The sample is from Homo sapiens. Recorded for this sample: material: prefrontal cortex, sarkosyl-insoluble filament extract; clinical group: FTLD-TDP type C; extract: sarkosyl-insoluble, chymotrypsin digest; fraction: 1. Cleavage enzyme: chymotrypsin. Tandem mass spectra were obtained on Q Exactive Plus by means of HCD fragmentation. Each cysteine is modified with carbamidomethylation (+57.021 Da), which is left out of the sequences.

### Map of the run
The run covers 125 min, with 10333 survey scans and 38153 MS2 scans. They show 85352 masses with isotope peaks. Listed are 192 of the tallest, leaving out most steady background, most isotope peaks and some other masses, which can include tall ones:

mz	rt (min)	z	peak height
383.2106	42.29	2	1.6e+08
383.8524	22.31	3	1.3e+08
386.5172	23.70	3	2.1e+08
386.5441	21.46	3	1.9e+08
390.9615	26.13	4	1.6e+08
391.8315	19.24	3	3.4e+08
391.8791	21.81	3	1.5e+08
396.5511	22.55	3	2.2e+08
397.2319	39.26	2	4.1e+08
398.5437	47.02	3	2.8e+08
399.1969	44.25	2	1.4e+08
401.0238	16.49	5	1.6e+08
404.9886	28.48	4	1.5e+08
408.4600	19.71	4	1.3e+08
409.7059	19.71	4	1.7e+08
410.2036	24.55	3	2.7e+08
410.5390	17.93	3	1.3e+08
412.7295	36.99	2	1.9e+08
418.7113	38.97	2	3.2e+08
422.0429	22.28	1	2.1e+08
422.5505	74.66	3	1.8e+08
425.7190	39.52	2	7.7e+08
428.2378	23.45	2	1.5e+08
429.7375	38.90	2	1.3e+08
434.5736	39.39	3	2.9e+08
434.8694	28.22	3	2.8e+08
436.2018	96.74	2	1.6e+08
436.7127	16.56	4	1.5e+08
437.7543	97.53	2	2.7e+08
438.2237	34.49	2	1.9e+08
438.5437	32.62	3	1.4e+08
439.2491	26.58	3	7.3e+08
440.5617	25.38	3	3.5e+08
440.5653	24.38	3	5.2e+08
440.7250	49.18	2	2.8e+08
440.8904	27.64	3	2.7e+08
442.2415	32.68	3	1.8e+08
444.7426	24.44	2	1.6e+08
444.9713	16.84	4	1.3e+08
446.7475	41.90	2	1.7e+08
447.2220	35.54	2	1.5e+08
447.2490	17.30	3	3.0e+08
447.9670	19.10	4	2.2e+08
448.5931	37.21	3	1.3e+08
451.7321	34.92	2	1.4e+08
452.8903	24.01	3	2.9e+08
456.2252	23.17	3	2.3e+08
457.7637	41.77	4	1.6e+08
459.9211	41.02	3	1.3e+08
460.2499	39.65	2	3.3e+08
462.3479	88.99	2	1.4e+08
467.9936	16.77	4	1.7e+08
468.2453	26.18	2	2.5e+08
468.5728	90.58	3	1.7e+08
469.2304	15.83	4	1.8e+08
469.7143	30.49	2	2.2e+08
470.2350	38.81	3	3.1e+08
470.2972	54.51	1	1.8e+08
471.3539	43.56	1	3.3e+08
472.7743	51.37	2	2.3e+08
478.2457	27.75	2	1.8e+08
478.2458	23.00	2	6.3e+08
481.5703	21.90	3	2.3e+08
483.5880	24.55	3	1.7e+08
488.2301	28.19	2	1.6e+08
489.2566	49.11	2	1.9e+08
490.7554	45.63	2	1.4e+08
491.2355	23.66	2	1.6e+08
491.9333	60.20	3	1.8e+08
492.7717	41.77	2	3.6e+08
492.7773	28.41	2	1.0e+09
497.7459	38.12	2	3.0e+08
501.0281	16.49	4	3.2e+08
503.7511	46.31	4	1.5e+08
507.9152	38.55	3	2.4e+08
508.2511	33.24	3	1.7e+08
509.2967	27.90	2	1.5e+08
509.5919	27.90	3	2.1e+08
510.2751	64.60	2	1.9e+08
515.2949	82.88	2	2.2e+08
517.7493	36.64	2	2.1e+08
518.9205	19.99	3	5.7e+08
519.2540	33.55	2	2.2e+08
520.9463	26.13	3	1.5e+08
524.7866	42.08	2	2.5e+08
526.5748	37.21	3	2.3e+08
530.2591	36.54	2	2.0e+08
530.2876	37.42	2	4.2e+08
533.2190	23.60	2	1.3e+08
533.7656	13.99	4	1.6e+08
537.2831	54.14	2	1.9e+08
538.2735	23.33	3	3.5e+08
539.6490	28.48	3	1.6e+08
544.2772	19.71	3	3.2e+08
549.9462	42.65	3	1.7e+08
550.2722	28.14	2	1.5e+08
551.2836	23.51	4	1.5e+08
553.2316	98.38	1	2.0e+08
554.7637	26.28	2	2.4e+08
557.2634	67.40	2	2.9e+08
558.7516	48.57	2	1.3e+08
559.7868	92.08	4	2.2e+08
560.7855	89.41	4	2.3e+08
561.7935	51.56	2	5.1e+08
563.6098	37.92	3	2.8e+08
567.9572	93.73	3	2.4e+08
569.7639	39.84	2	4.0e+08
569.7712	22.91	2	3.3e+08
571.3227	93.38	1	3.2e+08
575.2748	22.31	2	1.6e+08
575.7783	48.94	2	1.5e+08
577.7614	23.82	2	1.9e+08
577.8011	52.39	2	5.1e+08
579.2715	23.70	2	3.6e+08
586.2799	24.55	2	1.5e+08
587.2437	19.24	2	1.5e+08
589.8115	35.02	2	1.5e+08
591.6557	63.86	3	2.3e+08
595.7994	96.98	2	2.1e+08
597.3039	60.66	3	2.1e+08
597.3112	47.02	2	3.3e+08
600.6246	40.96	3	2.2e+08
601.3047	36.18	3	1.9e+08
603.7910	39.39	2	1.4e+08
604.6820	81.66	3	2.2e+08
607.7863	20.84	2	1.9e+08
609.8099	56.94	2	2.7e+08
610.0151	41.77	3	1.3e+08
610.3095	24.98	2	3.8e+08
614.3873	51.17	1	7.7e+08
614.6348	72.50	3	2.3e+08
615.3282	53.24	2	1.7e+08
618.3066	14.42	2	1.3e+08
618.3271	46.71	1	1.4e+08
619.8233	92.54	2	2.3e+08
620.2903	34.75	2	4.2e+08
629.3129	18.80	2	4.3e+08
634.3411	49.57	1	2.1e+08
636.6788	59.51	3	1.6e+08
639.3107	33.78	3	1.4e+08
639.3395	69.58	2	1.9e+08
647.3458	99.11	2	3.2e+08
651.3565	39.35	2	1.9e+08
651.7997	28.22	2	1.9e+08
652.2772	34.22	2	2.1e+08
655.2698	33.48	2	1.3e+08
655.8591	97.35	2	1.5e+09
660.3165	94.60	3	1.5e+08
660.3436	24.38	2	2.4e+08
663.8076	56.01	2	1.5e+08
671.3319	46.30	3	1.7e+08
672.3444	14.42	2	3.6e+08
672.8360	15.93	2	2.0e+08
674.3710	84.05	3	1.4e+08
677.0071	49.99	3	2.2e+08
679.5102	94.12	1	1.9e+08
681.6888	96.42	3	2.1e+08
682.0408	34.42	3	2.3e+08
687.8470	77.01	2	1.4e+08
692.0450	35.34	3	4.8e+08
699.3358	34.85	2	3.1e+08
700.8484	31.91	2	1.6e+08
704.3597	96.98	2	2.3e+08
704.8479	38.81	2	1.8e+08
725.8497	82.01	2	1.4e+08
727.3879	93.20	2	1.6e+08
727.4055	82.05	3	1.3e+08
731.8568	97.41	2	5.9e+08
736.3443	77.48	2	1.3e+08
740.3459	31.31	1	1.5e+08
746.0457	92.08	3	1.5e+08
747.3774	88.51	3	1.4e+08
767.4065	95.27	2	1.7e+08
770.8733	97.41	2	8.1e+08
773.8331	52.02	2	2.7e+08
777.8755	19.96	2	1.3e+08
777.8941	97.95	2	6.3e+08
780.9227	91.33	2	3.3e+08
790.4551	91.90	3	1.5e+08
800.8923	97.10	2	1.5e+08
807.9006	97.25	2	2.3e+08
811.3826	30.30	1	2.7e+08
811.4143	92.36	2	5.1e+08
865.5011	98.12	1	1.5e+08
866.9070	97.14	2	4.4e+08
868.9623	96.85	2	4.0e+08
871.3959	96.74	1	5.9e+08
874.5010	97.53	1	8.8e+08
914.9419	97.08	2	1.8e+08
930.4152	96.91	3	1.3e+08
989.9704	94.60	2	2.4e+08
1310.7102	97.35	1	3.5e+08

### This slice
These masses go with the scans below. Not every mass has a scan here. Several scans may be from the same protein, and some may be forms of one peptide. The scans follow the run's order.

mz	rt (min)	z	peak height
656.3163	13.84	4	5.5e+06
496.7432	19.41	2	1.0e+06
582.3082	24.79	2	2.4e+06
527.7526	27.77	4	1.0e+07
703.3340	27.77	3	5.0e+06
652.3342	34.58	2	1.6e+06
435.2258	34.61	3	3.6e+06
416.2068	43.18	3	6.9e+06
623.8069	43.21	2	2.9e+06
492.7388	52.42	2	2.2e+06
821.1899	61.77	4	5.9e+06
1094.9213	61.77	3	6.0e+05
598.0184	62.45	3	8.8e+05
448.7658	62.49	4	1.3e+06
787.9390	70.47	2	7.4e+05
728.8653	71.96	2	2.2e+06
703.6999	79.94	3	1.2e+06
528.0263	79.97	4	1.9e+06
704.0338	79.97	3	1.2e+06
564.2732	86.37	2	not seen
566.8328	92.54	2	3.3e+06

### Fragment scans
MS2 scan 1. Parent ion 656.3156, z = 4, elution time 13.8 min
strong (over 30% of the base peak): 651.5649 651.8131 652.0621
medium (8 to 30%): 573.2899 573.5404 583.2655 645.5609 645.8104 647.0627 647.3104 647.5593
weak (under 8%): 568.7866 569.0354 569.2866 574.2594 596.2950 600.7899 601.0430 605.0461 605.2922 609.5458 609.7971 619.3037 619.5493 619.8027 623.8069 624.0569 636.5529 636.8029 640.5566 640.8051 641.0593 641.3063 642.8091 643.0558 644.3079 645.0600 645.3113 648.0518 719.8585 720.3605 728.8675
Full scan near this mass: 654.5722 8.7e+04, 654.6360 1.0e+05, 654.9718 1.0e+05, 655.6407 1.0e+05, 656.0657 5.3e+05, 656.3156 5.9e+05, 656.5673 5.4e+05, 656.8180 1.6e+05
Marked peaks:
573.2899,y(19)(4+)
573.5404,y(19)(4+)+i
574.2594,y(9)-H2O(2+)
583.2655,y(9)(2+)
596.2950,b(16)(3+)
623.8069,y(21)(4+)
624.0569,y(21)(4+)+i
651.5649,parent-H2O(4+)
651.8131,parent-NH3(4+)
652.0621,parent-NH3(4+)+i
719.8585,b(13)-H2O(2+)
720.3605,b(13)-NH3(2+)
728.8675,b(13)(2+)
Candidates:
1. ESDTRGRAKPSRDSSREERESW selected as M+1 - tentative
Source protein: Arf-GAP with GTPase, ANK repeat and PH domain-containing protein 2 (AGAP2, Q99490), if the peptide is right

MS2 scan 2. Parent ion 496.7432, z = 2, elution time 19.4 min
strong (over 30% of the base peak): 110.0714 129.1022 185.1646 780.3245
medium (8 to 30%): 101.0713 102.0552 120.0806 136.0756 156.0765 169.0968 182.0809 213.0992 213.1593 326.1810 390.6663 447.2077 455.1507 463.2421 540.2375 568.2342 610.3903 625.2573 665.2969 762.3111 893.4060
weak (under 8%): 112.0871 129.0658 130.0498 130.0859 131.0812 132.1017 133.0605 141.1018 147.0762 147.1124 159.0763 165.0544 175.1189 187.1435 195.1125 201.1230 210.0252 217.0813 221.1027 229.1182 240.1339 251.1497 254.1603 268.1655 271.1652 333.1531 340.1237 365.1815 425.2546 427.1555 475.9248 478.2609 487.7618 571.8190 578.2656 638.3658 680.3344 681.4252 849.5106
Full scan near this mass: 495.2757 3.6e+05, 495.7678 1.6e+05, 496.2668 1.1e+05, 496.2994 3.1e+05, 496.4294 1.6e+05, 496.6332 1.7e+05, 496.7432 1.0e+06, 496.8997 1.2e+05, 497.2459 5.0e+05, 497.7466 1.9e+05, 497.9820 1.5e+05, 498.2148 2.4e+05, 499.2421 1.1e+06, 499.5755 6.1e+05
Marked peaks:
110.0714,imm(H)
156.0765,y(1)
185.1646,a(2)
201.1230,ID-CO internal
213.0992,y(2)
213.1593,b(2)
229.1182,ID internal
251.1497,HL internal
326.1810,y(3)
333.1531,y(6)(2+)
340.1237,SDH internal
390.6663,y(7)(2+)
447.2077,y(8)(2+)
455.1507,DSDH internal
463.2421,y(4)
578.2656,y(5)
665.2969,y(6)
762.3111,y(7)-H2O
780.3245,y(7)
893.4060,y(8)
Candidates:
1. VIDSDHLGH - firm
Source protein: Bifunctional coenzyme A synthase (COASY, Q13057)

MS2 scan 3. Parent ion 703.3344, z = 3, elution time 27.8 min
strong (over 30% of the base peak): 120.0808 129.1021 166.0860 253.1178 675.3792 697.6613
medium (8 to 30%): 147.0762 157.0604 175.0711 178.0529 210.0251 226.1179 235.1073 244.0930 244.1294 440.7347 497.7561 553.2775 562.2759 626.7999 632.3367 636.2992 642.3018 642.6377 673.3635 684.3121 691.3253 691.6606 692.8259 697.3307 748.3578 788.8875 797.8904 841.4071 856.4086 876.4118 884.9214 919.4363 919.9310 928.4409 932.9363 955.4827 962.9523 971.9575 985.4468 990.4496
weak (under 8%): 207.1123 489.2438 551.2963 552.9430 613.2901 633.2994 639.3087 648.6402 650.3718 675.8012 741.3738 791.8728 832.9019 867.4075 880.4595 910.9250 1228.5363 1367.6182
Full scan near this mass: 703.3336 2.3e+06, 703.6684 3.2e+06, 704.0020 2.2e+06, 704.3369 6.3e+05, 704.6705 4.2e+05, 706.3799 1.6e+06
Marked peaks:
120.0808,imm(F)
147.0762,SS-CO internal
157.0604,SS-H2O internal
166.0860,y(1)
175.0711,SS internal
226.1179,b(2)-H2O
235.1073,y(2)-H2O
244.0930,EN internal
244.1294,b(2)
253.1178,y(2)
440.7347,b(7)(2+)
489.2438,b(8)-NH3(2+)
497.7561,b(8)(2+)
553.2775,b(9)-H2O(2+)
562.2759,b(9)(2+)
613.2901,y(6)
626.7999,b(10)(2+)
650.3718,b(5)
675.8012,b(11)-NH3(2+)
684.3121,b(11)(2+)
697.3307,parent-H2O(3+)
697.6613,parent-NH3(3+)
741.3738,y(7)
748.3578,b(12)(2+)
788.8875,b(13)-H2O(2+)
797.8904,b(13)(2+)
832.9019,b(14)-NH3(2+)
841.4071,b(14)(2+)
856.4086,y(8)
880.4595,b(7)
884.9214,b(15)(2+)
919.4363,b(16)-H2O(2+)
919.9310,b(16)-NH3(2+)
928.4409,b(16)(2+)
932.9363,y(16)(2+)
962.9523,b(17)-H2O(2+)
971.9575,b(17)(2+)
985.4468,y(9)
990.4496,y(17)(2+)
1228.5363,y(11)
1367.6182,b(11)
Candidates:
1. KDLRHTENEEDKVSSSSF - firm
Source protein: Bifunctional coenzyme A synthase (COASY, Q13057)

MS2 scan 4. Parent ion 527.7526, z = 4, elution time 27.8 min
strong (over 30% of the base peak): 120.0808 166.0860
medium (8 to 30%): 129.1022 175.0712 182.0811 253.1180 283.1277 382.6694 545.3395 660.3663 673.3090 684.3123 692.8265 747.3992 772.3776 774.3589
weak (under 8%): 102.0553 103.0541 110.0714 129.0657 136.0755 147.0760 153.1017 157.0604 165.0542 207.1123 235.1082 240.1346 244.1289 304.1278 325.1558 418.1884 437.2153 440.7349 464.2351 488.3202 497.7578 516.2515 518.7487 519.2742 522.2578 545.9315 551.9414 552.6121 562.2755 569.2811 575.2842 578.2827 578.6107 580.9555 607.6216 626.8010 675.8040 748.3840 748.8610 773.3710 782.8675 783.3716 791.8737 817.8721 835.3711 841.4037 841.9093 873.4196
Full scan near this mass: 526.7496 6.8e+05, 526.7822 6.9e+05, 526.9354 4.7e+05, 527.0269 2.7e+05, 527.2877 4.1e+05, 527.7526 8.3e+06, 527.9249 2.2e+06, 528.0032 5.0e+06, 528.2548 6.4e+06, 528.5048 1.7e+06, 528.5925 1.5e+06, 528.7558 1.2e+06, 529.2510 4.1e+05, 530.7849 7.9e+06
Same neutral mass as scan 3, at another charge and at about the same time. Shared peaks include that scan's b(7)(2+), b(8)(2+), b(9)(2+), b(10)(2+), b(11)(2+), b(14)(2+), y(1) and y(2).
Marked peaks:
102.0553,imm(E)
110.0714,imm(H)
120.0808,imm(F)
147.0760,SS-CO internal
157.0604,SS-H2O internal
166.0860,y(1)
175.0712,SS internal
235.1082,y(2)-H2O
244.1289,b(2)
253.1180,y(2)
440.7349,b(7)(2+)
497.7578,b(8)(2+)
562.2755,b(9)(2+)
626.8010,b(10)(2+)
675.8040,b(11)-NH3(2+)
684.3123,b(11)(2+)
841.4037,b(14)(2+)
841.9093,b(14)(2+)+i
Candidates:
1. KDLRHTENEEDKVSSSSF - firm
Source protein: Bifunctional coenzyme A synthase (COASY, Q13057)

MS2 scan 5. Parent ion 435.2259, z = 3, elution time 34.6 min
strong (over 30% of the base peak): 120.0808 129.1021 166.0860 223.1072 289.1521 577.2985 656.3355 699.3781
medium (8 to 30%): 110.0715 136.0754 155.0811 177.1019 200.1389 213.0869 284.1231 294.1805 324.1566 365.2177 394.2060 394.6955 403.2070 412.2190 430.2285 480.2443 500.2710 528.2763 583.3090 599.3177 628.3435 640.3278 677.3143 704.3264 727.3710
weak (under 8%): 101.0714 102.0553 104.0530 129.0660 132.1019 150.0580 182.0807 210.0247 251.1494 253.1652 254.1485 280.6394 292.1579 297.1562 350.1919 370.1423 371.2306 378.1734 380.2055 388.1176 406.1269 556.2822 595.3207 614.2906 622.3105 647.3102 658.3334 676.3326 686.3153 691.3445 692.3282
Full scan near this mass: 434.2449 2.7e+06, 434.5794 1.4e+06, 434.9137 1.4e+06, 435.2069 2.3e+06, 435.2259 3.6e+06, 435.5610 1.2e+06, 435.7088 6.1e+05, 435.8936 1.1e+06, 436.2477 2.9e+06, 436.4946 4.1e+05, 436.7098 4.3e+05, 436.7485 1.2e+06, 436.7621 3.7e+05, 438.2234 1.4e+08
Marked peaks:
101.0714,AG-CO internal
102.0553,imm(E)
120.0808,imm(F)
129.0660,AG internal
166.0860,y(1)
200.1389,AK internal
213.0869,PD internal
253.1652,b(2)-NH3
280.6394,y(5)-NH3(2+)
284.1231,APD internal
289.1521,y(5)(2+)
294.1805,y(2)
297.1562,AGAP internal
365.2177,y(3)
412.2190,PDAK internal
480.2443,y(4)
528.2763,b(4)
577.2985,y(5)
599.3177,b(5)
628.3435,a(6)
656.3355,b(6)
699.3781,a(7)
727.3710,b(7)
Candidates:
1. IREEAGAPDAKF - firm
Source protein: Arf-GAP with GTPase, ANK repeat and PH domain-containing protein 2 (AGAP2, Q99490)

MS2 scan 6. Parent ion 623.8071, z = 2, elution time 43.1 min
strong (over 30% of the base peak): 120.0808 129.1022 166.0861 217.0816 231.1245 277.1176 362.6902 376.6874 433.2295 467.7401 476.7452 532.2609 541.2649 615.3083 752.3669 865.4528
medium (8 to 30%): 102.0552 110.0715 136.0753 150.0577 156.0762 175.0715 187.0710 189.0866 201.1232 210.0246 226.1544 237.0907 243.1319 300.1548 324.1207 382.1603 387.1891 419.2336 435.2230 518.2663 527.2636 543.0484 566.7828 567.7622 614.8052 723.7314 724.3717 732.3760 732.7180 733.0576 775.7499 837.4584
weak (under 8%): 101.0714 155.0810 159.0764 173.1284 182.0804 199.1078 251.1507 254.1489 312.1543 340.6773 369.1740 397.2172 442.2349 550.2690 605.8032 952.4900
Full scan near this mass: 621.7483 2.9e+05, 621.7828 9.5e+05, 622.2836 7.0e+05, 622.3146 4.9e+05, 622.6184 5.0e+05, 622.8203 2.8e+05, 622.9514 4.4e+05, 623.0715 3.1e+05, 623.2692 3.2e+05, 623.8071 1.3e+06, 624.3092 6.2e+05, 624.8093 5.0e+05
Marked peaks:
102.0552,imm(E)
110.0715,imm(H)
120.0808,imm(F)
166.0861,y(1)
173.1284,LS-CO internal
189.0866,SE-CO internal
201.1232,LS internal
217.0816,SE internal
251.1507,HL internal
277.1176,y(2)-H2O
376.6874,b(6)(2+)
382.1603,y(3)
433.2295,b(7)(2+)
467.7401,b(8)-H2O(2+)
476.7452,b(8)(2+)
532.2609,b(9)-H2O(2+)
541.2649,b(9)(2+)
614.8052,parent-H2O(2+)
615.3083,b(5)
724.3717,a(6)
752.3669,b(6)
837.4584,a(7)
865.4528,b(7)
952.4900,b(8)
Candidates:
1. TERVEHLSEF - firm
Source protein: Bifunctional coenzyme A synthase (COASY, Q13057)

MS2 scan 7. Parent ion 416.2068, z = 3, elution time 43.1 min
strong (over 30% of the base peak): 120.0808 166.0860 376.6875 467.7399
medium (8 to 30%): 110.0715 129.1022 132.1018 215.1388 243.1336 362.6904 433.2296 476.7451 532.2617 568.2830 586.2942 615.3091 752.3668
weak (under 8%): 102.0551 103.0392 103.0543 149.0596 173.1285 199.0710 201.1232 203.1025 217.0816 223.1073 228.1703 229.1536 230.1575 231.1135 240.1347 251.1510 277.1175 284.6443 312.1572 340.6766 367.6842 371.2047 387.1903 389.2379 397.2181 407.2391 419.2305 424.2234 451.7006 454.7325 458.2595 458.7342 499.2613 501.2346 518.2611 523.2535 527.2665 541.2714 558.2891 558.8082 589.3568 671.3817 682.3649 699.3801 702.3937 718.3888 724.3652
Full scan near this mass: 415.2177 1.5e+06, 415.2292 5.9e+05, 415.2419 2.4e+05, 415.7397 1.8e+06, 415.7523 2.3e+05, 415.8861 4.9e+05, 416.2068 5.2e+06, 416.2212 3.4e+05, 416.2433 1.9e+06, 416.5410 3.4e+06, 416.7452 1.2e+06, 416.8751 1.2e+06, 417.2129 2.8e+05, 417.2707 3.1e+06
The same neutral mass as scan 6, at another charge and at about the same time. The peaks in common include scan 6's b(5), b(6), b(6)(2+), b(7)(2+), b(8)(2+), b(9)(2+) and y(1).
Marked peaks:
102.0551,imm(E)
110.0715,imm(H)
120.0808,imm(F)
166.0860,y(1)
173.1285,LS-CO internal
199.0710,SE-H2O internal
201.1232,LS internal
203.1025,a(2)
217.0816,SE internal
251.1510,HL internal
277.1175,y(2)-H2O
367.6842,b(6)-H2O(2+)
376.6875,b(6)(2+)
424.2234,b(7)-H2O(2+)
433.2296,b(7)(2+)
467.7399,b(8)-H2O(2+)
476.7451,b(8)(2+)
532.2617,b(9)-H2O(2+)
541.2714,b(9)(2+)
615.3091,b(5)
752.3668,b(6)
Candidates:
1. TERVEHLSEF - firm
Source protein: Bifunctional coenzyme A synthase (COASY, Q13057)

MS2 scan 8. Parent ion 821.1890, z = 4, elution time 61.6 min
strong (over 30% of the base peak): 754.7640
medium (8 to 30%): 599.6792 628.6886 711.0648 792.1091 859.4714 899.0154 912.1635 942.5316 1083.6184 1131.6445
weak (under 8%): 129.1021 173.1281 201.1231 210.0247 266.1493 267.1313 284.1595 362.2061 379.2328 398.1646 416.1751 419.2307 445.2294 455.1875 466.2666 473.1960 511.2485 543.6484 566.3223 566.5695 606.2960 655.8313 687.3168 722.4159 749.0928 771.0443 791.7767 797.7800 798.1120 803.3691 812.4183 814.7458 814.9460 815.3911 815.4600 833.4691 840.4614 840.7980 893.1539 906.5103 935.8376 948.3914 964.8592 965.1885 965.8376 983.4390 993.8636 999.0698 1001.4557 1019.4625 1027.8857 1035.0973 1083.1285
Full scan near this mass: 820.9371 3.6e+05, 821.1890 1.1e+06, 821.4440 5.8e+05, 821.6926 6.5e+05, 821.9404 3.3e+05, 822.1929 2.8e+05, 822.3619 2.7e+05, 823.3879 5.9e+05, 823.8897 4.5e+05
Marked peaks:
173.1281,a(2)
201.1231,b(2)
266.1493,PPA internal
284.1595,b(3)-H2O
379.2328,PPAL internal
466.2666,PPALS internal
543.6484,y(16)(3+)
599.6792,y(18)(3+)
628.6886,y(19)(3+)
722.4159,y(22)(3+)
754.7640,y(23)(3+)
797.7800,y(24)(3+)
798.1120,y(24)(3+)+i
840.4614,y(26)(3+)
840.7980,y(26)(3+)+i
859.4714,y(27)(3+)
893.1539,y(28)(3+)
899.0154,y(18)(2+)
912.1635,y(29)(3+)
935.8376,y(30)(3+)
942.5316,y(19)(2+)
964.8592,y(31)(3+)
965.1885,y(31)(3+)+i
993.8636,y(32)(3+)
999.0698,y(20)(2+)
1001.4557,b(12)-H2O
1019.4625,b(12)
1131.6445,y(23)(2+)
Candidates:
1. ISTSSAGTGGAEPPALSPAPASPARPVSPAPGRRL selected as M+1 - good
Source protein: Arf-GAP with GTPase, ANK repeat and PH domain-containing protein 2 (AGAP2, Q99490)

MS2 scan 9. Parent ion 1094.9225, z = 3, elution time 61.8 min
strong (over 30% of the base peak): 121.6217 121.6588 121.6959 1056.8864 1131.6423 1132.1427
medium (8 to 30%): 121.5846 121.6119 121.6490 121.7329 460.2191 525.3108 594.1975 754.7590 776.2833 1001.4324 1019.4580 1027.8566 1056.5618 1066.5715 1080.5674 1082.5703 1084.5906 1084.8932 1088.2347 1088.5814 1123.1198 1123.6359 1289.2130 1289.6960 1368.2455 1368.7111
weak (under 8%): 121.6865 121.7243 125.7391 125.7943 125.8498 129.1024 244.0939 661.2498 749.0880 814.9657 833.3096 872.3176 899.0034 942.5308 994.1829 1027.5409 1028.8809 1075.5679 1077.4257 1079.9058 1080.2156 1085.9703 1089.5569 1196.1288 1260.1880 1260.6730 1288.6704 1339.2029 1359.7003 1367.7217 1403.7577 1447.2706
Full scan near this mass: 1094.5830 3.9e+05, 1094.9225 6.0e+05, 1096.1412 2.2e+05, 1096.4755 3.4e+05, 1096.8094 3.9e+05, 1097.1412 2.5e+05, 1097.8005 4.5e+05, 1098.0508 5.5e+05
Marked peaks:
525.3108,y(10)(2+)
814.9657,y(16)(2+)
899.0034,y(18)(2+)
942.5308,y(19)(2+)
1019.4580,b(12)
1027.5409,y(33)(3+)
1088.2347,parent-H2O(3+)
1088.5814,parent-NH3(3+)
1123.1198,y(23)-NH3(2+)
1131.6423,y(23)(2+)
1132.1427,y(23)(2+)+i
1260.1880,y(26)(2+)
1367.7217,y(29)(2+)
Candidates:
1. ISTSSAGTGGAEPPALSPAPASPARPVSPAPGRRL selected as M+2 - tentative
Source protein: Arf-GAP with GTPase, ANK repeat and PH domain-containing protein 2 (AGAP2, Q99490), if the peptide is right

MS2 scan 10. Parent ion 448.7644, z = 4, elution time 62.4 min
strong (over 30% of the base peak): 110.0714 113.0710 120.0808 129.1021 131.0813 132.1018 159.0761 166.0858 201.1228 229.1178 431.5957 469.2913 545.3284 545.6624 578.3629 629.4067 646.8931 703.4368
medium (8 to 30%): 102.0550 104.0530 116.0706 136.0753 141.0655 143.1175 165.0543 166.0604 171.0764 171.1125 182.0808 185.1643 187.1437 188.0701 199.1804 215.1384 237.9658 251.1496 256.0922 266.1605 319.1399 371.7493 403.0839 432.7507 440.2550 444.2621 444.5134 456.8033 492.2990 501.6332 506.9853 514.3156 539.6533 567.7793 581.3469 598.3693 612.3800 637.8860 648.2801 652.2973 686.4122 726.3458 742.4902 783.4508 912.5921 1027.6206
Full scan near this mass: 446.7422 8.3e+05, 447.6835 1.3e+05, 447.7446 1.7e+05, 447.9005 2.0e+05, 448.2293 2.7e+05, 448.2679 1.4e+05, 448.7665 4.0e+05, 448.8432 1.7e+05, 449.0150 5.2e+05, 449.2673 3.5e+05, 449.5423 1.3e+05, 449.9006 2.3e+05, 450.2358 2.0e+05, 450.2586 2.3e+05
Marked peaks:
110.0714,imm(H)
131.0813,a(2)
132.1018,y(1)
141.0655,b(2)-H2O
143.1175,GI-CO internal
159.0761,b(2)
171.1125,GI internal
201.1228,DI-CO internal
229.1178,DI internal
251.1496,LH internal
256.0922,b(3)-H2O
266.1605,HK internal
371.7493,y(6)(2+)
431.5957,y(11)(3+)
444.2621,parent-H2O(4+)
444.5134,parent-NH3(4+)
456.8033,y(8)(2+)
469.2913,y(12)(3+)
506.9853,y(13)(3+)
514.3156,y(9)(2+)
545.3284,y(14)(3+)
545.6624,y(14)(3+)+i
578.3629,y(10)(2+)
612.3800,y(5)-NH3
629.4067,y(5)
637.8860,y(11)-H2O(2+)
646.8931,y(11)(2+)
703.4368,y(12)(2+)
742.4902,y(6)
912.5921,y(8)
1027.6206,y(9)
Candidates:
1. GTDILHKDGIINRKVL - firm
Source protein: Bifunctional coenzyme A synthase (COASY, Q13057)

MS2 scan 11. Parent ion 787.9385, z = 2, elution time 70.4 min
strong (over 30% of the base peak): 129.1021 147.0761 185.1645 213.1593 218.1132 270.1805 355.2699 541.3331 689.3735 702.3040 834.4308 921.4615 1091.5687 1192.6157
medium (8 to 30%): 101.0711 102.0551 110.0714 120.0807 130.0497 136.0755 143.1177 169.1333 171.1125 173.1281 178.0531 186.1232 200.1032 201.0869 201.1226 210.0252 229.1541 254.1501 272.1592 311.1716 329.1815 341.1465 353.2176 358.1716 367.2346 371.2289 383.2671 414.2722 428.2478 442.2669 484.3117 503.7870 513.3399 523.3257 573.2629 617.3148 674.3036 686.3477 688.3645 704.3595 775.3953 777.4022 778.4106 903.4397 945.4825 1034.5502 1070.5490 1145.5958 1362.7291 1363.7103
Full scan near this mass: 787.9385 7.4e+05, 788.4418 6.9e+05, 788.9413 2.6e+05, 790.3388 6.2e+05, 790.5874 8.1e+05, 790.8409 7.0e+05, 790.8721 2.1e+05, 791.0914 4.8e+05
Marked peaks:
101.0711,imm(Q)
130.0497,y(1)-NH3
143.1177,IG-CO internal
147.0761,y(1)
171.1125,IG internal
173.1281,IS-CO internal
185.1645,a(2)
186.1232,GK internal
200.1032,y(2)-H2O
201.0869,y(2)-NH3
201.1226,IS internal
213.1593,b(2)
218.1132,y(2)
254.1501,GLT-H2O internal
270.1805,b(3)
272.1592,GLT internal
329.1815,GLTG internal
355.2699,a(4)
383.2671,b(4)
484.3117,b(5)
513.3399,a(6)
523.3257,b(6)-H2O
541.3331,b(6)
777.4022,y(8)
834.4308,y(9)
921.4615,y(10)
1034.5502,y(11)
1091.5687,y(12)
1192.6157,y(13)
1362.7291,y(15)
Candidates:
1. VIGLTGISGSGKSSIAQ - firm
Source protein: Bifunctional coenzyme A synthase (COASY, Q13057)

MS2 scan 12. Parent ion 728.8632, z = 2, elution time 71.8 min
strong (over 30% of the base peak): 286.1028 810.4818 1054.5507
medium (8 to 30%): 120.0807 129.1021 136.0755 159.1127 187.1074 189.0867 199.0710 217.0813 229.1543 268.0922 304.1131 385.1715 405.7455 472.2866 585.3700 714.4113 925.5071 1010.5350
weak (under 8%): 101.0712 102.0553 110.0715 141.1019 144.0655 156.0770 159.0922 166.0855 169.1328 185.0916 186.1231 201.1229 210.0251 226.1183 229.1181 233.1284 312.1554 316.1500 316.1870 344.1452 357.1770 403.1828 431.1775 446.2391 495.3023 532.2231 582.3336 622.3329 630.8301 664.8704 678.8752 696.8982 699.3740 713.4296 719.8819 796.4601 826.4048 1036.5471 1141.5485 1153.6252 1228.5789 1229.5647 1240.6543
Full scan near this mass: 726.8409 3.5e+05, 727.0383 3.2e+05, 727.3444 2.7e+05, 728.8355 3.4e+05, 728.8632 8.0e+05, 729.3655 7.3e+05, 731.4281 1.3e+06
Marked peaks:
101.0712,imm(Q)
102.0553,imm(E)
159.1127,SV-CO internal
185.0916,SP internal
187.1074,SV internal
189.0867,a(2)
199.0710,b(2)-H2O
201.1229,VE-CO internal
217.0813,b(2)
226.1183,PQ internal
229.1181,VE internal
229.1543,y(2)
286.1028,b(3)-H2O
304.1131,b(3)
316.1500,SVE internal
316.1870,y(3)
344.1452,VED internal
385.1715,b(4)-H2O
403.1828,b(4)
405.7455,y(7)(2+)
431.1775,SVED internal
472.2866,y(4)
495.3023,PQLR internal
532.2231,b(5)
582.3336,PQLRS internal
585.3700,y(5)
713.4296,y(6)
810.4818,y(7)
925.5071,y(8)
1036.5471,y(9)-H2O
1054.5507,y(9)
1141.5485,b(10)
1153.6252,y(10)
1228.5789,b(11)
1240.6543,y(11)
Candidates:
1. DTSVEDPQLRSPL - firm
Source protein: Arf-GAP with GTPase, ANK repeat and PH domain-containing protein 2 (AGAP2, Q99490)

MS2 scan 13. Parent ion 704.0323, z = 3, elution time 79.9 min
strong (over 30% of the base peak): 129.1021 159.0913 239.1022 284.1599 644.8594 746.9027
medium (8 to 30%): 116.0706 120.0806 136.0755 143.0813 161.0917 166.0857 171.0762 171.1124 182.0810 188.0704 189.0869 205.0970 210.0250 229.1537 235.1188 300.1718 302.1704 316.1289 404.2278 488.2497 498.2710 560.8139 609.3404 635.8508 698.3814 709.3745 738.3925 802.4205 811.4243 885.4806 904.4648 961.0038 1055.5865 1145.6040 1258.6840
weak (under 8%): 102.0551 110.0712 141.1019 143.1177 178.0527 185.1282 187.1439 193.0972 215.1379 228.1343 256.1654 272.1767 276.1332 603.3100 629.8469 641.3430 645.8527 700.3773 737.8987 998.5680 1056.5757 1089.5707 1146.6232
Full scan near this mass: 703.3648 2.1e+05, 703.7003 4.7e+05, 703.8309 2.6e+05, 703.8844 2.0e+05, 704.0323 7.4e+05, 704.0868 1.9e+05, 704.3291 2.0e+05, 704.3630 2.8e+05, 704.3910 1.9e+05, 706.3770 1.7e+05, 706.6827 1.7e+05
Marked peaks:
102.0551,imm(E)
110.0712,imm(H)
159.0913,imm(W)
161.0917,a(2)
171.0762,b(2)-H2O
187.1439,TL-CO internal
189.0869,b(2)
205.0970,y(1)
215.1379,TL internal
228.1343,QV internal
235.1188,PH internal
272.1767,LW-CO internal
276.1332,y(2)
284.1599,b(3)-H2O
300.1718,LW internal
302.1704,b(3)
316.1289,WE internal
404.2278,y(3)
488.2497,b(4)
603.3100,y(14)(3+)
629.8469,y(10)(2+)
698.3814,y(11)(2+)
737.8987,y(12)-H2O(2+)
738.3925,y(12)-NH3(2+)
746.9027,y(12)(2+)
802.4205,y(13)-H2O(2+)
811.4243,y(13)(2+)
904.4648,y(14)(2+)
961.0038,y(15)(2+)
1145.6040,y(9)
1258.6840,y(10)
Candidates:
1. STLWEPHITQRQVEKAW selected as M+1 - firm
Source protein: Bifunctional coenzyme A synthase (COASY, Q13057)

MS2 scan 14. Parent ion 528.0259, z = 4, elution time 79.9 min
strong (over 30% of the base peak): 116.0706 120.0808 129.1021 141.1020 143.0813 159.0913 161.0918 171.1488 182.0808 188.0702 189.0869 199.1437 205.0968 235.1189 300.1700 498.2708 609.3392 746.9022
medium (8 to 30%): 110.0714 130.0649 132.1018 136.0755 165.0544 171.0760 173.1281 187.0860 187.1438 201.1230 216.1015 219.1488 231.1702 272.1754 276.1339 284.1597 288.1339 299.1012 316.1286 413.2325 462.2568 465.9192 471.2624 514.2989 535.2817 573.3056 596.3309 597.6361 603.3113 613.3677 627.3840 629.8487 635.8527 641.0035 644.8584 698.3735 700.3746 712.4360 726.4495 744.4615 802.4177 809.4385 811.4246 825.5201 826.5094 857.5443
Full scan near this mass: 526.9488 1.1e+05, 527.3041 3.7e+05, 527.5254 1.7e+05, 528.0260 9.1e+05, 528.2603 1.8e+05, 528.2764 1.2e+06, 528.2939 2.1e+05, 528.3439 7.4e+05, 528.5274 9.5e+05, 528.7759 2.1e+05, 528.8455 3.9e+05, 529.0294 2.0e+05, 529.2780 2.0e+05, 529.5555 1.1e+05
Marked peaks:
110.0714,imm(H)
159.0913,imm(W)
161.0918,a(2)
171.0760,b(2)-H2O
187.0860,y(1)-H2O
189.0869,b(2)
205.0968,y(1)
276.1339,y(2)
284.1597,b(3)-H2O
465.9192,y(11)(3+)
498.2708,y(12)(3+)
573.3056,y(9)(2+)
603.3113,y(14)(3+)
629.8487,y(10)(2+)
641.0035,y(15)(3+)
698.3735,y(11)(2+)
746.9022,y(12)(2+)
802.4177,y(13)-H2O(2+)
811.4246,y(13)(2+)
Candidates:
1. STLWEPHITQRQVEKAW - firm
Source protein: Bifunctional coenzyme A synthase (COASY, Q13057)

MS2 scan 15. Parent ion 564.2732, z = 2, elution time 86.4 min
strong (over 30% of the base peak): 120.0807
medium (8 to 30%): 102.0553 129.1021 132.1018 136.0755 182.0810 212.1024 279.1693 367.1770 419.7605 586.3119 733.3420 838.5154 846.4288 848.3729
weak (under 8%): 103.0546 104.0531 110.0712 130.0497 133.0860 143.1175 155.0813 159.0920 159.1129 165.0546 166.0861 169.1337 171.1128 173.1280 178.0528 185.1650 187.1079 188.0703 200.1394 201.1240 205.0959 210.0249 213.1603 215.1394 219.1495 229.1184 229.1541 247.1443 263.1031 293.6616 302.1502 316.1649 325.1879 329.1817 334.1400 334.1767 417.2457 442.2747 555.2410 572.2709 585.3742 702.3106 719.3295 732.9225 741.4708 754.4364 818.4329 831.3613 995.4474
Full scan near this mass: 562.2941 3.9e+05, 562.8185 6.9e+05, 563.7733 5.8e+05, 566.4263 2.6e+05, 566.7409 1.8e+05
Marked peaks:
102.0553,imm(E)
120.0807,imm(F)
132.1018,y(1)
200.1394,b(2)
279.1693,y(2)
329.1817,b(3)
555.2410,b(5)-NH3
572.2709,b(5)
702.3106,b(6)-NH3
719.3295,b(6)
831.3613,b(7)-NH3
848.3729,b(7)
995.4474,b(8)
Candidates:
1. KAEENFEFL selected as M+1 - firm
Source protein: Arf-GAP with GTPase, ANK repeat and PH domain-containing protein 2 (AGAP2, Q99490)

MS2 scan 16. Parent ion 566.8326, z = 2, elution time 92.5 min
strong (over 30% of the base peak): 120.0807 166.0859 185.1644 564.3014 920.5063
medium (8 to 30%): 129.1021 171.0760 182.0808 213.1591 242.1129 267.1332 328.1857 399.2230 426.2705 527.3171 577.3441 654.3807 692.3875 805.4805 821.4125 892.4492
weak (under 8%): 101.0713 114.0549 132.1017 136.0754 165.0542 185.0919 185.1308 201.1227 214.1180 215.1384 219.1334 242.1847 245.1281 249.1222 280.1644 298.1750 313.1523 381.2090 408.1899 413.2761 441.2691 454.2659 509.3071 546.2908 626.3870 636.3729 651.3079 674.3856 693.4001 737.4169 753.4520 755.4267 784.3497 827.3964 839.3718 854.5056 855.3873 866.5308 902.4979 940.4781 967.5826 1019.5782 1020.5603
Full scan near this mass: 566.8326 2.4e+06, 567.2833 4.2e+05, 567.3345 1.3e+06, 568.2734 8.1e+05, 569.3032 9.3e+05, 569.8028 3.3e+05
Marked peaks:
120.0807,imm(F)
166.0859,y(1)
185.0919,PS internal
185.1644,a(2)
201.1227,SL internal
213.1591,b(2)
215.1384,LT internal
242.1847,IK internal
249.1222,y(2)-H2O
267.1332,y(2)
280.1644,PSL-H2O internal
298.1750,PSL internal
328.1857,b(3)
399.2230,PSLT internal
413.2761,a(4)
426.2705,IKPS internal
441.2691,b(4)
454.2659,DIKP internal
546.2908,y(5)-H2O
564.3014,y(5)
674.3856,y(6)-H2O
753.4520,b(7)
805.4805,y(7)
866.5308,b(8)
902.4979,y(8)-H2O
920.5063,y(8)
967.5826,b(9)
1019.5782,y(9)
Candidates:
1. LVDIKPSLTF - firm
Source protein: Bifunctional coenzyme A synthase (COASY, Q13057)

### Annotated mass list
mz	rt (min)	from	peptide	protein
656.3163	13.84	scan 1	ESDTRGRAKPSRDSSREERESW selected as M+1 (only a guess)	AGAP2, if the peptide is right
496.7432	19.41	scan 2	VIDSDHLGH	COASY
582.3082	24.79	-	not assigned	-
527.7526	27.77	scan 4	KDLRHTENEEDKVSSSSF	COASY
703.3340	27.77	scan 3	KDLRHTENEEDKVSSSSF	COASY
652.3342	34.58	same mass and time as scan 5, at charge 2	IREEAGAPDAKF	AGAP2
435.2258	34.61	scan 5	IREEAGAPDAKF	AGAP2
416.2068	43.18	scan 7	TERVEHLSEF	COASY
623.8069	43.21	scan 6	TERVEHLSEF	COASY
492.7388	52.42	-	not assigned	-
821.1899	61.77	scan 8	ISTSSAGTGGAEPPALSPAPASPARPVSPAPGRRL selected as M+1	AGAP2
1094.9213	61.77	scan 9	ISTSSAGTGGAEPPALSPAPASPARPVSPAPGRRL selected as M+2 (uncertain)	AGAP2, if the peptide is right
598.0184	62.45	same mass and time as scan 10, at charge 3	GTDILHKDGIINRKVL	COASY
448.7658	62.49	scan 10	GTDILHKDGIINRKVL	COASY
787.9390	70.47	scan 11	VIGLTGISGSGKSSIAQ	COASY
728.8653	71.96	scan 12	DTSVEDPQLRSPL	AGAP2
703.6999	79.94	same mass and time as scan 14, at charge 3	STLWEPHITQRQVEKAW	COASY
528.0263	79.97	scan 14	STLWEPHITQRQVEKAW	COASY
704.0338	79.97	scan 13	STLWEPHITQRQVEKAW selected as M+1	COASY
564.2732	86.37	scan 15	KAEENFEFL selected as M+1	AGAP2
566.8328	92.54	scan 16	LVDIKPSLTF	COASY

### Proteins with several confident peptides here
- Scans 2, 3, 4, 6, 7, 10, 11, 13, 14 and 16: 7 peptides of Bifunctional coenzyme A synthase (COASY, Q13057). These scans cover residues 245-264, 319-336, 360-376, 385-393, 411-426 and 533-549 of its 564 residues.
- Scans 5, 8, 12 and 15: 4 peptides of Arf-GAP with GTPase, ANK repeat and PH domain-containing protein 2 (AGAP2, Q99490). These scans cover residues 78-112, 457-468, 871-879 and 1083-1095 of its 1192 residues. Scans 1 and 9 may belong here too.